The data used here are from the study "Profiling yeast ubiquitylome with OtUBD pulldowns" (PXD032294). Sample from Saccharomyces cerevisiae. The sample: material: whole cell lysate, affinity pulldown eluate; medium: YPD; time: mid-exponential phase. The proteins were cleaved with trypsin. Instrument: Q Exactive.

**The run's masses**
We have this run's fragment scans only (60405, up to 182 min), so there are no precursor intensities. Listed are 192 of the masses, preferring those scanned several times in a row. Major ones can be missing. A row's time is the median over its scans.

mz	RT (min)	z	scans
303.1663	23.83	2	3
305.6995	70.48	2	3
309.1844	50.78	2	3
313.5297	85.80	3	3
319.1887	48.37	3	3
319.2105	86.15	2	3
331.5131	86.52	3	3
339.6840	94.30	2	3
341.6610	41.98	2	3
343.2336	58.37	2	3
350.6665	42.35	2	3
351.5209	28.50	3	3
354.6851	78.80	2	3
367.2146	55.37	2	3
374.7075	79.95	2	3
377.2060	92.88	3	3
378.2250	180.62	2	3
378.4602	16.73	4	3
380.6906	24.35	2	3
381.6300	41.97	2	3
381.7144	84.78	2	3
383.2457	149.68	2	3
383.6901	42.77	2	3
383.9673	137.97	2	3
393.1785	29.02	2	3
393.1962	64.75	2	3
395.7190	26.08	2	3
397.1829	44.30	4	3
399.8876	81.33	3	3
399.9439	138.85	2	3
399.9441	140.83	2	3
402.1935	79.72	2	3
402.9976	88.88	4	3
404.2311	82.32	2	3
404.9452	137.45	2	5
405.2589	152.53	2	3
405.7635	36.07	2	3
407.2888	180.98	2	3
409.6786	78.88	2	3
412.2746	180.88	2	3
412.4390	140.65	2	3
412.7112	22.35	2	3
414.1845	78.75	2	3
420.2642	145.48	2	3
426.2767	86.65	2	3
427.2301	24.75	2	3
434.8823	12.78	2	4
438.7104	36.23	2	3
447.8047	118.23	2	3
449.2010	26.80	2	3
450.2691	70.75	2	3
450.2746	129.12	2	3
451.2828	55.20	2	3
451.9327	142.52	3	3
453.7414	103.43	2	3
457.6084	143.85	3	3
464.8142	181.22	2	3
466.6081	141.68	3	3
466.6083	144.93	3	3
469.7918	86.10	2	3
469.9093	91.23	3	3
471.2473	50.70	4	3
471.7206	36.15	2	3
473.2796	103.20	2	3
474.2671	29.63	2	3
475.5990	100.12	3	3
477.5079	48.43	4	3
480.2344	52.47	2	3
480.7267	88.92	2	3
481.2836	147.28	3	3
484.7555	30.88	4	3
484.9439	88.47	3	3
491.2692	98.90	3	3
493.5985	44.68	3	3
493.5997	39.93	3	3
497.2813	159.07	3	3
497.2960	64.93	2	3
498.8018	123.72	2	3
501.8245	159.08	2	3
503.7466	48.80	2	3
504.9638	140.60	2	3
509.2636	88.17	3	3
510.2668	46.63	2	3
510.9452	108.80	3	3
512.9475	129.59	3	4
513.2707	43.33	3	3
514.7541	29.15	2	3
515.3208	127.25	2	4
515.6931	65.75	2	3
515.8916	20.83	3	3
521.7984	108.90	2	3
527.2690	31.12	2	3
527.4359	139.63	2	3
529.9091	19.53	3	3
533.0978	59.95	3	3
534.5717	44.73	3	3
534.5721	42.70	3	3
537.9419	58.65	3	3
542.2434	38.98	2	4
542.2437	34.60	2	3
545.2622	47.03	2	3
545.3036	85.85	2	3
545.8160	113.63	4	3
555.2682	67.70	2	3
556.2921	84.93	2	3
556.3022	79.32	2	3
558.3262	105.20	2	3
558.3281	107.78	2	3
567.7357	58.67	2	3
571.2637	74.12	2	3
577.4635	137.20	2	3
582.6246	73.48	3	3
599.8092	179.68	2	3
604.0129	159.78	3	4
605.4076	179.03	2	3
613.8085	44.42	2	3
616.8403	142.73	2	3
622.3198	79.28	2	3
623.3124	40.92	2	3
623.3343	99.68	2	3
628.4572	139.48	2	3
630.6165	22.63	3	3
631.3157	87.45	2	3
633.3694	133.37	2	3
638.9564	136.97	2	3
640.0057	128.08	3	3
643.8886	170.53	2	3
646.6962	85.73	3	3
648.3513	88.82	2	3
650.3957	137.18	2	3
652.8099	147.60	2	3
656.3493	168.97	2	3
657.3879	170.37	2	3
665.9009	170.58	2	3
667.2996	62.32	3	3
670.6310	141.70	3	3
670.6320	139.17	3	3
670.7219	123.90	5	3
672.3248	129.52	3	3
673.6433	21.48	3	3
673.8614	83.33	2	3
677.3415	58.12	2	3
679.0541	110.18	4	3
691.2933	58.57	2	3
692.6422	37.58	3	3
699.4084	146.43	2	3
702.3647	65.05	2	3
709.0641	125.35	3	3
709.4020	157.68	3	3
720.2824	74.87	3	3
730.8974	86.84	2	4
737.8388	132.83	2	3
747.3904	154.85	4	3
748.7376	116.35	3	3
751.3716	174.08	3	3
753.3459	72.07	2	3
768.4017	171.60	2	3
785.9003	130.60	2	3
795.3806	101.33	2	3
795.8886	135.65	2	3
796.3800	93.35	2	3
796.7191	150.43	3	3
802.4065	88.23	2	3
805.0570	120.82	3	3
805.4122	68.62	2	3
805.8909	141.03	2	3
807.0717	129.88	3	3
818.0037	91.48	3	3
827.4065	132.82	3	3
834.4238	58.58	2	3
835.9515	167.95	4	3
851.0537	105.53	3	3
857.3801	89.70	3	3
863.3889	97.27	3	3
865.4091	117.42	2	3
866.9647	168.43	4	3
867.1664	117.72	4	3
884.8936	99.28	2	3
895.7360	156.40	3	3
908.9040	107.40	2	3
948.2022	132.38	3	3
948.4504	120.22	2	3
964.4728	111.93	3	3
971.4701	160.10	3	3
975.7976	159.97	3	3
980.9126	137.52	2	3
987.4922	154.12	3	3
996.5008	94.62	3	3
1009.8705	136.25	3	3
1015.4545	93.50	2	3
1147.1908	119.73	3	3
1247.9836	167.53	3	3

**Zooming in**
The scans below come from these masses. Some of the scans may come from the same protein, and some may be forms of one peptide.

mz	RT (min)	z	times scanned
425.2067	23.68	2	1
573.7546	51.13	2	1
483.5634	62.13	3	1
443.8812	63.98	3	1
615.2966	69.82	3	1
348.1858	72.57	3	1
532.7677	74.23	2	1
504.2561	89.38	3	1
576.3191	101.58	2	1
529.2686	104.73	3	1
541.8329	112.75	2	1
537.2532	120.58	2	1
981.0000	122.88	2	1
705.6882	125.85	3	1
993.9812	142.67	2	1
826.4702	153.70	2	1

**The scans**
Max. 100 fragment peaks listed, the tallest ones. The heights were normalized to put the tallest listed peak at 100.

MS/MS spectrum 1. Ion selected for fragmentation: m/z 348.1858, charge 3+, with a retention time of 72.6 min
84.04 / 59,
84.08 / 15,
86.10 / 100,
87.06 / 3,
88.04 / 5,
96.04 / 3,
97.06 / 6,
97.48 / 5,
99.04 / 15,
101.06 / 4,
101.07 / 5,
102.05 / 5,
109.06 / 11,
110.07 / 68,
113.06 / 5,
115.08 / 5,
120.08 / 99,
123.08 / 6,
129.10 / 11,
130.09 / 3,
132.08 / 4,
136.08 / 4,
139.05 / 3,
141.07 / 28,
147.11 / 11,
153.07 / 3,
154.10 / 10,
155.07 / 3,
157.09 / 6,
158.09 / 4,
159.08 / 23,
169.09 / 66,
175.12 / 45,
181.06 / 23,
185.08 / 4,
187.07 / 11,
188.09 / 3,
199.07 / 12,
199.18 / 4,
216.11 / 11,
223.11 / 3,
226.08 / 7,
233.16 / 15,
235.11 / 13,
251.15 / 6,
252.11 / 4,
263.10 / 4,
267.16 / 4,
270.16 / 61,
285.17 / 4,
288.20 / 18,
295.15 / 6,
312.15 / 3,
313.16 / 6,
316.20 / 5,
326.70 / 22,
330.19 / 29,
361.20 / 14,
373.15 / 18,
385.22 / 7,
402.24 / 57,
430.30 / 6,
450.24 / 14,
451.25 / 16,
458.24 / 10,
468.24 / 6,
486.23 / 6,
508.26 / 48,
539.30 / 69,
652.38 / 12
Candidate peptides:
  QDFIHNLR | secure
Source protein: [NU+] prion formation protein 1 (NEW1, Q08972)
Peak labels: 86.10 (imm(L/I)), 120.08 (imm(F)), 539.30 (y4+), 110.07 (imm(H)), 270.16 (y4++), 84.04 (imm(Q-NH3)), 402.24 (y3+), 175.12 (y1+), 326.70 (y5++), 288.20 (y2+), 373.15 (b3-H2O+), 235.11 (int DF-CO), 652.38 (y5+), 385.22 (y3-NH3+), 226.08 (b2-H2O+), 486.23 (b4-H2O+), 251.15 (int IH), 88.04 (imm(D)), 101.07 (a1+), 158.09 (y1-NH3+), 267.16 (y6+++), 252.11 (int HN), 263.10 (int DF), 312.15 (b5-H2O++), 87.06 (imm(N))

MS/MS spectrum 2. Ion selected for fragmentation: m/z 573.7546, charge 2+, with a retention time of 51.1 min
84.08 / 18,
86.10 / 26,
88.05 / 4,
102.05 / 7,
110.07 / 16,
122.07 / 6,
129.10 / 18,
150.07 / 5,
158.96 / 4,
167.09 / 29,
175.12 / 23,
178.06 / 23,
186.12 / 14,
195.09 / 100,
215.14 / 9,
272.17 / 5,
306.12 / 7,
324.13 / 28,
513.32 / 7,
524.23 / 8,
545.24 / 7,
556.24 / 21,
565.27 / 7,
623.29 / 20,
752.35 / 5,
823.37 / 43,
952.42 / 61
Candidate peptides:
  GHEAEVTC(+45.99)VR | secure
Source protein: Elongator complex protein 2 (ELP2, P42935)
Peak labels: 195.09 (b2+), 952.42 (y8+), 823.37 (y7+), 167.09 (a2+), 324.13 (b3+), 175.12 (y1+), 623.29 (y5+), 110.07 (imm(H)), 524.23 (y4+), 545.24 (y9++), 102.05 (imm(E)), 306.12 (b3-H2O+), 752.35 (y6+)

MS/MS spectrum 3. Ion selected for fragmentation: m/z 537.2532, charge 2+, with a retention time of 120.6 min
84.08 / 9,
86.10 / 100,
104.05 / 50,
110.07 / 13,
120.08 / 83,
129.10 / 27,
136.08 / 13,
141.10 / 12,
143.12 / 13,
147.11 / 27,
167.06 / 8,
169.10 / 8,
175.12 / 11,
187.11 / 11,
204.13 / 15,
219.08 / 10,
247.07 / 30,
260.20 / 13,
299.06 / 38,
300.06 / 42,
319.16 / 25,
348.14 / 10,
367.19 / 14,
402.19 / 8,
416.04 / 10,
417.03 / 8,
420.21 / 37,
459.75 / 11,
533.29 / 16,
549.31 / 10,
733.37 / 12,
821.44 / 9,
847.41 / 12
Candidate peptides:
  MDFFLTN(+0.98)GK | secure
Source protein: Elongator complex protein 2 (ELP2, P42935)
Peak labels: 86.10 (imm(L/I)), 120.08 (imm(F)), 104.05 (imm(M)), 420.21 (y4+), 247.07 (b2+), 147.11 (y1+), 129.10 (y1-H2O+), 319.16 (y3+), 533.29 (y5+), 204.13 (y2+), 187.11 (y2-NH3+), 219.08 (a2+), 84.08 (imm(K-NH3)), 402.19 (y4-H2O+)

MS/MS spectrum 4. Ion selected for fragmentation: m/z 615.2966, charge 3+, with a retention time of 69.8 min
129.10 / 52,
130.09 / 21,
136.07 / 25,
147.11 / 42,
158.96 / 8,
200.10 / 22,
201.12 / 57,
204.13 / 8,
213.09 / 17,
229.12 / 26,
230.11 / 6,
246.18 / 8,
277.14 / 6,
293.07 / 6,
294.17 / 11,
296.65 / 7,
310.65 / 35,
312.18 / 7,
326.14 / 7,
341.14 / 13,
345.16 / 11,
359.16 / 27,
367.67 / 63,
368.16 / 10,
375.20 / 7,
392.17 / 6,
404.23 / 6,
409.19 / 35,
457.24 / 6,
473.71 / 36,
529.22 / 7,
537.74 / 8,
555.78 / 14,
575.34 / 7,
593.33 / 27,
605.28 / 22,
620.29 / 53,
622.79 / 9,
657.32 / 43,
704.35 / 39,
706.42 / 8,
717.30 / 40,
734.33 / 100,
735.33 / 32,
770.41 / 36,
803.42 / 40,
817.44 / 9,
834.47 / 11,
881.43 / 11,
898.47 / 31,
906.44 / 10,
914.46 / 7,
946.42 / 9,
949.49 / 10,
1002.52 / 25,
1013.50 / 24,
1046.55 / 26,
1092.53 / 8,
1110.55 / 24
Candidate peptides:
  HRDPNNPDQLTM(+15.99)YVK | secure
Source protein: Ferric/cupric reductase transmembrane component 1 (FRE1, P32791)
Peak labels: 734.33 (b6+), 367.67 (b6++), 620.29 (b5+), 129.10 (y1-H2O+), 657.32 (y5+), 147.11 (y1+), 717.30 (b6-NH3+), 770.41 (y6+), 473.71 (b8++), 409.19 (b3+), 310.65 (b5++), 898.47 (y7+), 359.16 (b6-NH3++), 593.33 (y5-CH4SO+), 1046.55 (y9-CH4SO+), 136.07 (imm(Y)), 1013.50 (y8+), 1110.55 (y9+), 130.09 (y1-NH3+), 213.09 (int DP), 555.78 (y9++), 341.14 (int PDQ), 294.17 (b2+), 881.43 (y7-NH3+), 834.47 (y7-CH4SO+), 1092.53 (y9-H2O+), 246.18 (y2+), 537.74 (b9++), 529.22 (b9-NH3++), 326.14 (int PNN), 277.14 (b2-NH3+)

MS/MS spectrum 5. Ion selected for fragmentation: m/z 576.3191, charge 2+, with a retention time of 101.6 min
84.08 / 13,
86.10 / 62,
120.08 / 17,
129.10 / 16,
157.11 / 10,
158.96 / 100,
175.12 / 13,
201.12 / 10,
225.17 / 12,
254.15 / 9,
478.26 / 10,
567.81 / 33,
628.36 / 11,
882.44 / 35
Candidate peptides:
  RLPFNFTTR | probable
Source protein: Ferric/cupric reductase transmembrane component 1 (FRE1, P32791)
Peak labels: 86.10 (imm(L/I)), 882.44 (y7+), 567.81 (p-NH3++), 120.08 (imm(F)), 175.12 (y1+), 628.36 (b5+), 157.11 (y1-H2O+)

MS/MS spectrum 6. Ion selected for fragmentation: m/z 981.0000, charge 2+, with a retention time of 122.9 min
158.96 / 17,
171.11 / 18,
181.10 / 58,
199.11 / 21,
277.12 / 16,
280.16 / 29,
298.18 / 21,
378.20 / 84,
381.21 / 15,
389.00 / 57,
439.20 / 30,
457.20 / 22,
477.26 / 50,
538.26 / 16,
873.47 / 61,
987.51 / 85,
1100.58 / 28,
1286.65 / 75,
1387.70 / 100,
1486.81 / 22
Candidate peptides:
  EFPTVTGEINGPELVGSSK | probable
Source protein: Vitamin B6 transporter TPN1 (TPN1, P53099)
Peak labels: 1387.70 (y14+), 987.51 (y10+), 378.20 (y4+), 1286.65 (y13+), 873.47 (y9+), 181.10 (int PT-H2O), 477.26 (y5+), 280.16 (int PTV-H2O), 1100.58 (y11+), 457.20 (b4-H2O+), 199.11 (int PT), 298.18 (int PTV), 171.11 (int PT-CO), 277.12 (b2+)

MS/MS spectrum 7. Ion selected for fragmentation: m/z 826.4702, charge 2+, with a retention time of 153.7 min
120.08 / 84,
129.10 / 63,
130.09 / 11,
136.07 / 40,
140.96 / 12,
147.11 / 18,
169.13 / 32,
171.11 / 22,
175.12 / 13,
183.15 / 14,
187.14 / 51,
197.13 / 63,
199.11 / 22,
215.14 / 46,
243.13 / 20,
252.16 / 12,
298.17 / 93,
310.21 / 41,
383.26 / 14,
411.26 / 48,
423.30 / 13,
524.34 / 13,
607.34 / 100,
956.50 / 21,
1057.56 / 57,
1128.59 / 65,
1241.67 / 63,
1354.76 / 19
Candidate peptides:
  TPVLLATFTTPYSIK | secure
Source protein: Pre-rRNA-processing protein IPI3 (IPI3, P53877)
Peak labels: 607.34 (y5+), 298.17 (b3+), 120.08 (imm(F)), 1128.59 (y10+), 129.10 (y1-H2O+), 1241.67 (y11+), 197.13 (int PV), 1057.56 (y9+), 411.26 (b4+), 310.21 (int PVL), 136.07 (imm(Y)), 169.13 (int PV-CO), 171.11 (a2+), 199.11 (b2+), 956.50 (y8+), 1354.76 (y12+), 147.11 (y1+), 383.26 (a4+), 524.34 (b5+), 423.30 (int PVLL), 130.09 (y1-NH3+)

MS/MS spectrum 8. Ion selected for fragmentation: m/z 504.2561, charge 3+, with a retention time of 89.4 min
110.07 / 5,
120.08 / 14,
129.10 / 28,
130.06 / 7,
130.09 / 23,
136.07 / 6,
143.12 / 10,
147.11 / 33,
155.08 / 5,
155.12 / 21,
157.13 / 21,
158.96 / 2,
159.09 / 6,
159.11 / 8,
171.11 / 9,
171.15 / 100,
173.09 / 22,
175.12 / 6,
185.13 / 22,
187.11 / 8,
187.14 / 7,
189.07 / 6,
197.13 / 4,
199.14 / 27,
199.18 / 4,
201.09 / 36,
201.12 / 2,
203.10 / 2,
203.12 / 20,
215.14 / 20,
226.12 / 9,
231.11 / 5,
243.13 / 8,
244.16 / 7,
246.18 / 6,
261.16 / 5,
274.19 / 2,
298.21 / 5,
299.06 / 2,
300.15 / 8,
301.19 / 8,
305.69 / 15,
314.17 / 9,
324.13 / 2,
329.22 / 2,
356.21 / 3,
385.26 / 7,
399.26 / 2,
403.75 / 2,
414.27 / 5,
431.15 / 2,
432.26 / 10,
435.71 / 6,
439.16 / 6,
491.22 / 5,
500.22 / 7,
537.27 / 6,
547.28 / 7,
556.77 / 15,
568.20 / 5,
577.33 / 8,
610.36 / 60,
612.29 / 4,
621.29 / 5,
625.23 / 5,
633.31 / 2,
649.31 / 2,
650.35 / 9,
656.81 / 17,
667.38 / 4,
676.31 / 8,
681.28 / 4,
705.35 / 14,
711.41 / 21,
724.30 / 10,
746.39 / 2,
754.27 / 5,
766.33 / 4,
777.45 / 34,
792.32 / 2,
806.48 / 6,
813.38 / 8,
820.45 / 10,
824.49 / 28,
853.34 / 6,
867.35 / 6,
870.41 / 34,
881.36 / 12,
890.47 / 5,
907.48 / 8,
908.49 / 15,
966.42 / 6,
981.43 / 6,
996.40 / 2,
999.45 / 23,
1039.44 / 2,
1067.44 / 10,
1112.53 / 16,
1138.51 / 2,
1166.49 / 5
Candidate peptides:
  VVAELEGHEDWVK | secure
Source protein: Elongator complex protein 2 (ELP2, P42935)
Peak labels: 171.15 (a2+), 870.41 (y7+), 147.11 (y1+), 129.10 (y1-H2O+), 199.14 (b2+), 999.45 (y8+), 130.09 (y1-NH3+), 656.81 (y11++), 1112.53 (y9+), 556.77 (y9++), 432.26 (y3+), 314.17 (int AEL), 300.15 (int VAE), 813.38 (y6+), 500.22 (y8++), 547.28 (y4+), 981.43 (y8-H2O+), 246.18 (y2+), 439.16 (int GHED), 159.09 (imm(W)), 435.71 (y7++), 110.07 (imm(H)), 491.22 (y8-H2O++), 621.29 (y10++), 612.29 (y10-H2O++), 431.15 (int EDW), 324.13 (int EGH)
Further peaks fit a co-eluting peptide: VMTVYLGPK (2+, m/z 504.28): 231.11 (b2+), 244.16 (y2+), 301.19 (y3+), 414.27 (y4+), 577.33 (y5+), 777.45 (y7+), 908.49 (y8+)

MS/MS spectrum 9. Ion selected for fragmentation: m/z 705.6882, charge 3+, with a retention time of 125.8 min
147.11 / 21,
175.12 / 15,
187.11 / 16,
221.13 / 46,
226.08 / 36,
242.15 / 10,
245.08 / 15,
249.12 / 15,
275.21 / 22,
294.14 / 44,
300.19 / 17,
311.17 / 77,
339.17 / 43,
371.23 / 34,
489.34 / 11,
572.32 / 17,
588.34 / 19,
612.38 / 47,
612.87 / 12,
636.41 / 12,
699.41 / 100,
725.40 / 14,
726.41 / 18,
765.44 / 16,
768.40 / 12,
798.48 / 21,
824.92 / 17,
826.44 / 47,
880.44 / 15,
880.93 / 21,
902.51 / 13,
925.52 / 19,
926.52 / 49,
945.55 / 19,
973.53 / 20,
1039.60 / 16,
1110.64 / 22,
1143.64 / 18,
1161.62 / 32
Candidate peptides:
  (-17.03)-QNIQNDEFGLAHEFTIKK | secure
Source protein: Elongator complex protein 2 (ELP2, P42935)
Peak labels: 311.17 (a3+), 339.17 (b3+), 226.08 (b2+), 275.21 (y2+), 147.11 (y1+), 973.53 (y8+), 1143.64 (y10+), 824.92 (y14++), 572.32 (y10++), 765.44 (y6+), 880.44 (y15-NH3++), 902.51 (y7+), 636.41 (y5+), 489.34 (y4+), 242.15 (int GLA)
Further peaks fit a co-eluting peptide: TFTDFVSGAPIVR (2+, m/z 705.37): 175.12 (y1+), 249.12 (b2+), 612.38 (y6+), 699.41 (y7+), 798.48 (y8+), 945.55 (y9+), 1161.62 (y11+)

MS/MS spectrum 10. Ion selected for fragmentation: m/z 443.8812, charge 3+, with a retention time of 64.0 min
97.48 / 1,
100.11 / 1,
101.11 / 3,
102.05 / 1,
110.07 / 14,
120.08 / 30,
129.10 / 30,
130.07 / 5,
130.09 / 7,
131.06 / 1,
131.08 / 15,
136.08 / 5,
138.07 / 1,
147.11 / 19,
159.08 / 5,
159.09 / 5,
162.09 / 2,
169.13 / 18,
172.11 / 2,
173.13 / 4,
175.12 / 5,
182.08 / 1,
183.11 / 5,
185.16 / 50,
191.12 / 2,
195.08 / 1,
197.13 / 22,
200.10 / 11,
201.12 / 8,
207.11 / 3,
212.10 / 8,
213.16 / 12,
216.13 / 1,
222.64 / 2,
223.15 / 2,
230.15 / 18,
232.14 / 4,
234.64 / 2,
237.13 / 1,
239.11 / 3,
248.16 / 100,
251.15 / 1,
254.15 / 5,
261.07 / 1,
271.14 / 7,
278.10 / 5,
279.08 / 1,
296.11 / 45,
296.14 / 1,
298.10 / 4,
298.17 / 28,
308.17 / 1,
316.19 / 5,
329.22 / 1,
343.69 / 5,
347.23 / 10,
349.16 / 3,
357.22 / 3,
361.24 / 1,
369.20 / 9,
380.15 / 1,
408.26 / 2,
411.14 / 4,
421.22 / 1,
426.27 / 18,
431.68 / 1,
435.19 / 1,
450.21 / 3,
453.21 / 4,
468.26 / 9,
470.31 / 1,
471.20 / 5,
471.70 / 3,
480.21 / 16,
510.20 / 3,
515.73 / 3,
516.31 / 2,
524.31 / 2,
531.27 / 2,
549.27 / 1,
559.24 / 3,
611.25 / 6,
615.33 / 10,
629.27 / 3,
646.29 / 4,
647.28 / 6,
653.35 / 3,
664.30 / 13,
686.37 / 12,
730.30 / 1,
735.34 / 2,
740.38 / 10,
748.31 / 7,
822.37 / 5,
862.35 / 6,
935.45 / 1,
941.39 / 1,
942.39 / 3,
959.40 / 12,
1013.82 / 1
Candidate peptides:
  VLSAPNHTVDC(+45.99)K | secure
Source protein: Ferric/cupric reductase transmembrane component 1 (FRE1, P32791)
Peak labels: 185.16 (a2+), 296.11 (y2+), 129.10 (y1-H2O+), 147.11 (y1+), 480.21 (y8++), 110.07 (imm(H)), 664.30 (int PNHTVD), 213.16 (b2+), 959.40 (y8+), 130.09 (y1-NH3+), 748.31 (y6+), 862.35 (y7+), 611.25 (y5+), 471.20 (y8-H2O++), 278.10 (y2-H2O+), 453.21 (int HTVD), 411.14 (y3+), 101.11 (imm(K)), 510.20 (y4+), 471.70 (y8-NH3++), 349.16 (int PNH), 515.73 (y9++), 450.21 (int PNHT), 942.39 (y8-NH3+), 559.24 (y10++), 730.30 (y6-H2O+), 431.68 (y7++), 549.27 (int PNHTV), 941.39 (y8-H2O+), 279.08 (y2-NH3+)

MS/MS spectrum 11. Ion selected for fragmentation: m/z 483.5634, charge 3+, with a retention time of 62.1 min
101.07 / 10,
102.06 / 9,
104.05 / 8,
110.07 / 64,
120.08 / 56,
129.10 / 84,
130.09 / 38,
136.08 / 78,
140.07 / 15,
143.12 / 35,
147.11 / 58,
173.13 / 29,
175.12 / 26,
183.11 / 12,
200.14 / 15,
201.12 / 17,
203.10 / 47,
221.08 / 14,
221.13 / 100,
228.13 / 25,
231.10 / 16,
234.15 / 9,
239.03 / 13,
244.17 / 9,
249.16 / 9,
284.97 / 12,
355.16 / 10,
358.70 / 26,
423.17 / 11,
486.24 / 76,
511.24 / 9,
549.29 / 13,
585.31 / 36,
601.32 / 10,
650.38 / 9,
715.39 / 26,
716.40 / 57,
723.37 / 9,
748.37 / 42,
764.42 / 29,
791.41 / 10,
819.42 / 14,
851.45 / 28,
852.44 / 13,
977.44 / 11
Candidate peptides:
  TEAGLDNYVSSHR | secure
Source protein: Sterol regulatory element-binding protein ECM22 (ECM22, Q05958)
Peak labels: 136.08 (imm(Y)), 486.24 (y4+), 110.07 (imm(H)), 203.10 (a2+), 748.37 (y6+), 585.31 (y5+), 175.12 (y1+), 231.10 (b2+), 977.44 (y8+), 102.06 (imm(E))

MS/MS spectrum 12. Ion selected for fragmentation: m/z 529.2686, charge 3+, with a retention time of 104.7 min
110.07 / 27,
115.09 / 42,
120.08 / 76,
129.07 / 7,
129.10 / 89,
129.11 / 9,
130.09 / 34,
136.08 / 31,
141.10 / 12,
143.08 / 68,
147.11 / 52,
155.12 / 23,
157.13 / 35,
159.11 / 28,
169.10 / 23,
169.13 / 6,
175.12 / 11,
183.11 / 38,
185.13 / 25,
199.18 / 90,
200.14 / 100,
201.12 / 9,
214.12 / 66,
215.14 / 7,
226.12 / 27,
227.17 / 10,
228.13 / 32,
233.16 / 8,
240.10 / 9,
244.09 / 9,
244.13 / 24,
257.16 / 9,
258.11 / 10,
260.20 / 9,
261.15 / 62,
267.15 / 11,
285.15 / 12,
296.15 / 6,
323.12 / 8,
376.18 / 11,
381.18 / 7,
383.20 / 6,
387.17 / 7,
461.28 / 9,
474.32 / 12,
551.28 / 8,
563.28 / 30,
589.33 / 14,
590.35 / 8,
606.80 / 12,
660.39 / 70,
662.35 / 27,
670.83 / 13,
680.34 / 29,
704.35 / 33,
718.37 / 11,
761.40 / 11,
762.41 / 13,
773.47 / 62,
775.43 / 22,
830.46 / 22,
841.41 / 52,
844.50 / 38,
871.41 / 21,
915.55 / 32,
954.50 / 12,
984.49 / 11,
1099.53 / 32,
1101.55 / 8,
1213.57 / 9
Candidate peptides:
  NLEQFIHDQSLNK | secure
Source protein: Exocyst complex component SEC8 (SEC8, P32855)
Peak labels: 200.14 (a2+), 129.10 (y1-H2O+), 120.08 (imm(F)), 261.15 (y2+), 841.41 (y7+), 147.11 (y1+), 130.09 (y1-NH3+), 704.35 (y6+), 228.13 (b2+), 110.07 (imm(H)), 244.13 (y2-NH3+), 589.33 (y5+), 670.83 (y11-H2O++), 606.80 (y10-NH3++), 954.50 (y8+), 461.28 (y4+), 551.28 (y9++), 1101.55 (y9+)

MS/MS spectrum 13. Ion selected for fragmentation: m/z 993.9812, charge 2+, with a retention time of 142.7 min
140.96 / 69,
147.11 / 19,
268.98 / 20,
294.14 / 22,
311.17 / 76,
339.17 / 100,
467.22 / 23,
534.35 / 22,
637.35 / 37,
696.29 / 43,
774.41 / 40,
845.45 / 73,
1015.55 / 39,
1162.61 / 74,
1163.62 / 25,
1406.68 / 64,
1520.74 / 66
Against scan 9, the neutral mass is about 128.09 Da lighter. Shared peaks include scan 9's b3+ and y1+. Moved by the same mass: scan 9's y6+ to 637.35 (y5+ here), y7+ to 774.41 (y6+ here), y8+ to 845.45 (y7+ here), y10+ to 1015.55 (y9+ here).
Candidate peptides:
  (-17.03)-QNIQNDEFGLAHEFTIK | secure
Source protein: Elongator complex protein 2 (ELP2, P42935)
Peak labels: 339.17 (b3+), 311.17 (a3+), 1162.61 (y10+), 845.45 (y7+), 1520.74 (y13+), 1406.68 (y12+), 696.29 (b6+), 774.41 (y6+), 1015.55 (y9+), 637.35 (y5+), 467.22 (b4+), 147.11 (y1+)

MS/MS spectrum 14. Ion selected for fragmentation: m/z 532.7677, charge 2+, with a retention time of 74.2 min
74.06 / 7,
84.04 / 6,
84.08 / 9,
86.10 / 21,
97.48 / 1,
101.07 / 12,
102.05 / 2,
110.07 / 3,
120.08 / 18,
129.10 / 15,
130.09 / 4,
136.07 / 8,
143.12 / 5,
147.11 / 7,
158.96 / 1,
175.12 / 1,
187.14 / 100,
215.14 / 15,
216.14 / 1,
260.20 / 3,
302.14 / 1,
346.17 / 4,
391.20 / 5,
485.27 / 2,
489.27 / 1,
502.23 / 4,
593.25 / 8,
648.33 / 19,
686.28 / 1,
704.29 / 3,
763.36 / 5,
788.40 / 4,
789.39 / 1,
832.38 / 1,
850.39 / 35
Candidate peptides:
  TISDLQMEK | secure
Source protein: DNA repair protein RAD50 (RAD50, P12753)
Peak labels: 187.14 (a2+), 850.39 (y7+), 86.10 (imm(L/I)), 648.33 (y5+), 129.10 (y1-H2O+), 215.14 (b2+), 101.07 (imm(Q)), 84.08 (imm(K-NH3)), 74.06 (a1+), 147.11 (y1+), 84.04 (imm(E-H2O)), 763.36 (y6+), 502.23 (int LQME), 130.09 (y1-NH3+), 102.05 (imm(E)), 832.38 (y7-H2O+), 789.39 (b7+)

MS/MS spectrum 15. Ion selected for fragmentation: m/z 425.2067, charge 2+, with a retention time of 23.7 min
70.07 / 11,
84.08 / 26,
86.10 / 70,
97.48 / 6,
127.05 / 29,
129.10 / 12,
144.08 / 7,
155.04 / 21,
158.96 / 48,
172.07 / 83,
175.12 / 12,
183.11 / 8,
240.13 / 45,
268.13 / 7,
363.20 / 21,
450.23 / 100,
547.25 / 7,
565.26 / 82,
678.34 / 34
Candidate peptides:
  GNLDSSTR | secure
Source protein: Vitamin B6 transporter TPN1 (TPN1, P53099)
Peak labels: 450.23 (y4+), 172.07 (b2+), 565.26 (y5+), 86.10 (imm(L/I)), 678.34 (y6+), 155.04 (b2-NH3+), 363.20 (y3+), 175.12 (y1+), 144.08 (a2+), 547.25 (y5-H2O+), 268.13 (b3-NH3+)

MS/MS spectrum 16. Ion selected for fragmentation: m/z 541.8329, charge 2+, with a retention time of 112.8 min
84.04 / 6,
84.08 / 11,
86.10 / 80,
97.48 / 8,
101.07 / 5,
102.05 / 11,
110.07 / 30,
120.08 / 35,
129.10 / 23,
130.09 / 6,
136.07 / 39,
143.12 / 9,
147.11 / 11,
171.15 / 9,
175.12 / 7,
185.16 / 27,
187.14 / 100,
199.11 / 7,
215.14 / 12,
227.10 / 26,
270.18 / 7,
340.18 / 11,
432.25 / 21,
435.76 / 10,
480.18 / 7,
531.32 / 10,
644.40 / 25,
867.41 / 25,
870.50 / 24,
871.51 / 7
Candidate peptides:
  LVPELVGLSR | secure
Source protein: Sterol regulatory element-binding protein ECM22 (ECM22, Q05958)
Peak labels: 86.10 (imm(L/I)), 185.16 (a2+), 644.40 (y6+), 870.50 (y8+), 432.25 (y4+), 340.18 (int PEL), 102.05 (imm(E)), 531.32 (y5+), 435.76 (y8++), 175.12 (y1+), 270.18 (int LVG), 84.04 (imm(E-H2O))

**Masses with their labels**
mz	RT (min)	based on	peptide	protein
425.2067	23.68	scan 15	GNLDSSTR	TPN1
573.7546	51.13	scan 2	GHEAEVTC(+45.99)VR	ELP2
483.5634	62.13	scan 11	TEAGLDNYVSSHR	ECM22
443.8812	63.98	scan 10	VLSAPNHTVDC(+45.99)K	FRE1
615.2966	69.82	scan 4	HRDPNNPDQLTM(+15.99)YVK	FRE1
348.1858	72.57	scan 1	QDFIHNLR	NEW1
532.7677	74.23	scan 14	TISDLQMEK	RAD50
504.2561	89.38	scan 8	VVAELEGHEDWVK	ELP2
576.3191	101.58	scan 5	RLPFNFTTR	FRE1
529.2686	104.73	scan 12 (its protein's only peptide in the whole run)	NLEQFIHDQSLNK	SEC8 (rests on one peptide)
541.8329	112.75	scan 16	LVPELVGLSR	ECM22
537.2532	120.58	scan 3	MDFFLTN(+0.98)GK	ELP2
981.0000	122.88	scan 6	EFPTVTGEINGPELVGSSK	TPN1
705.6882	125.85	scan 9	(-17.03)-QNIQNDEFGLAHEFTIKK	ELP2
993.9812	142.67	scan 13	(-17.03)-QNIQNDEFGLAHEFTIK	ELP2
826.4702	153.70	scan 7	TPVLLATFTTPYSIK	IPI3

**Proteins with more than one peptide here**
- Scans 2, 3, 8, 9 and 13: 5 peptides of Elongator complex protein 2 (ELP2, P42935). These scans cover residues 57-66, 131-148, 194-206 and 352-360 of its 788 residues.
- Scans 4, 5 and 10: 3 peptides of Ferric/cupric reductase transmembrane component 1 (FRE1, P32791). These scans cover residues 205-213, 471-485 and 498-509 of its 686 residues.
- Scans 6 and 15: 2 peptides of Vitamin B6 transporter TPN1 (TPN1, P53099). These scans cover residues 258-265 and 459-477 of its 579 residues.
- Scans 11 and 16: 2 peptides of Sterol regulatory element-binding protein ECM22 (ECM22, Q05958). These scans cover residues 488-497 and 560-572 of its 814 residues.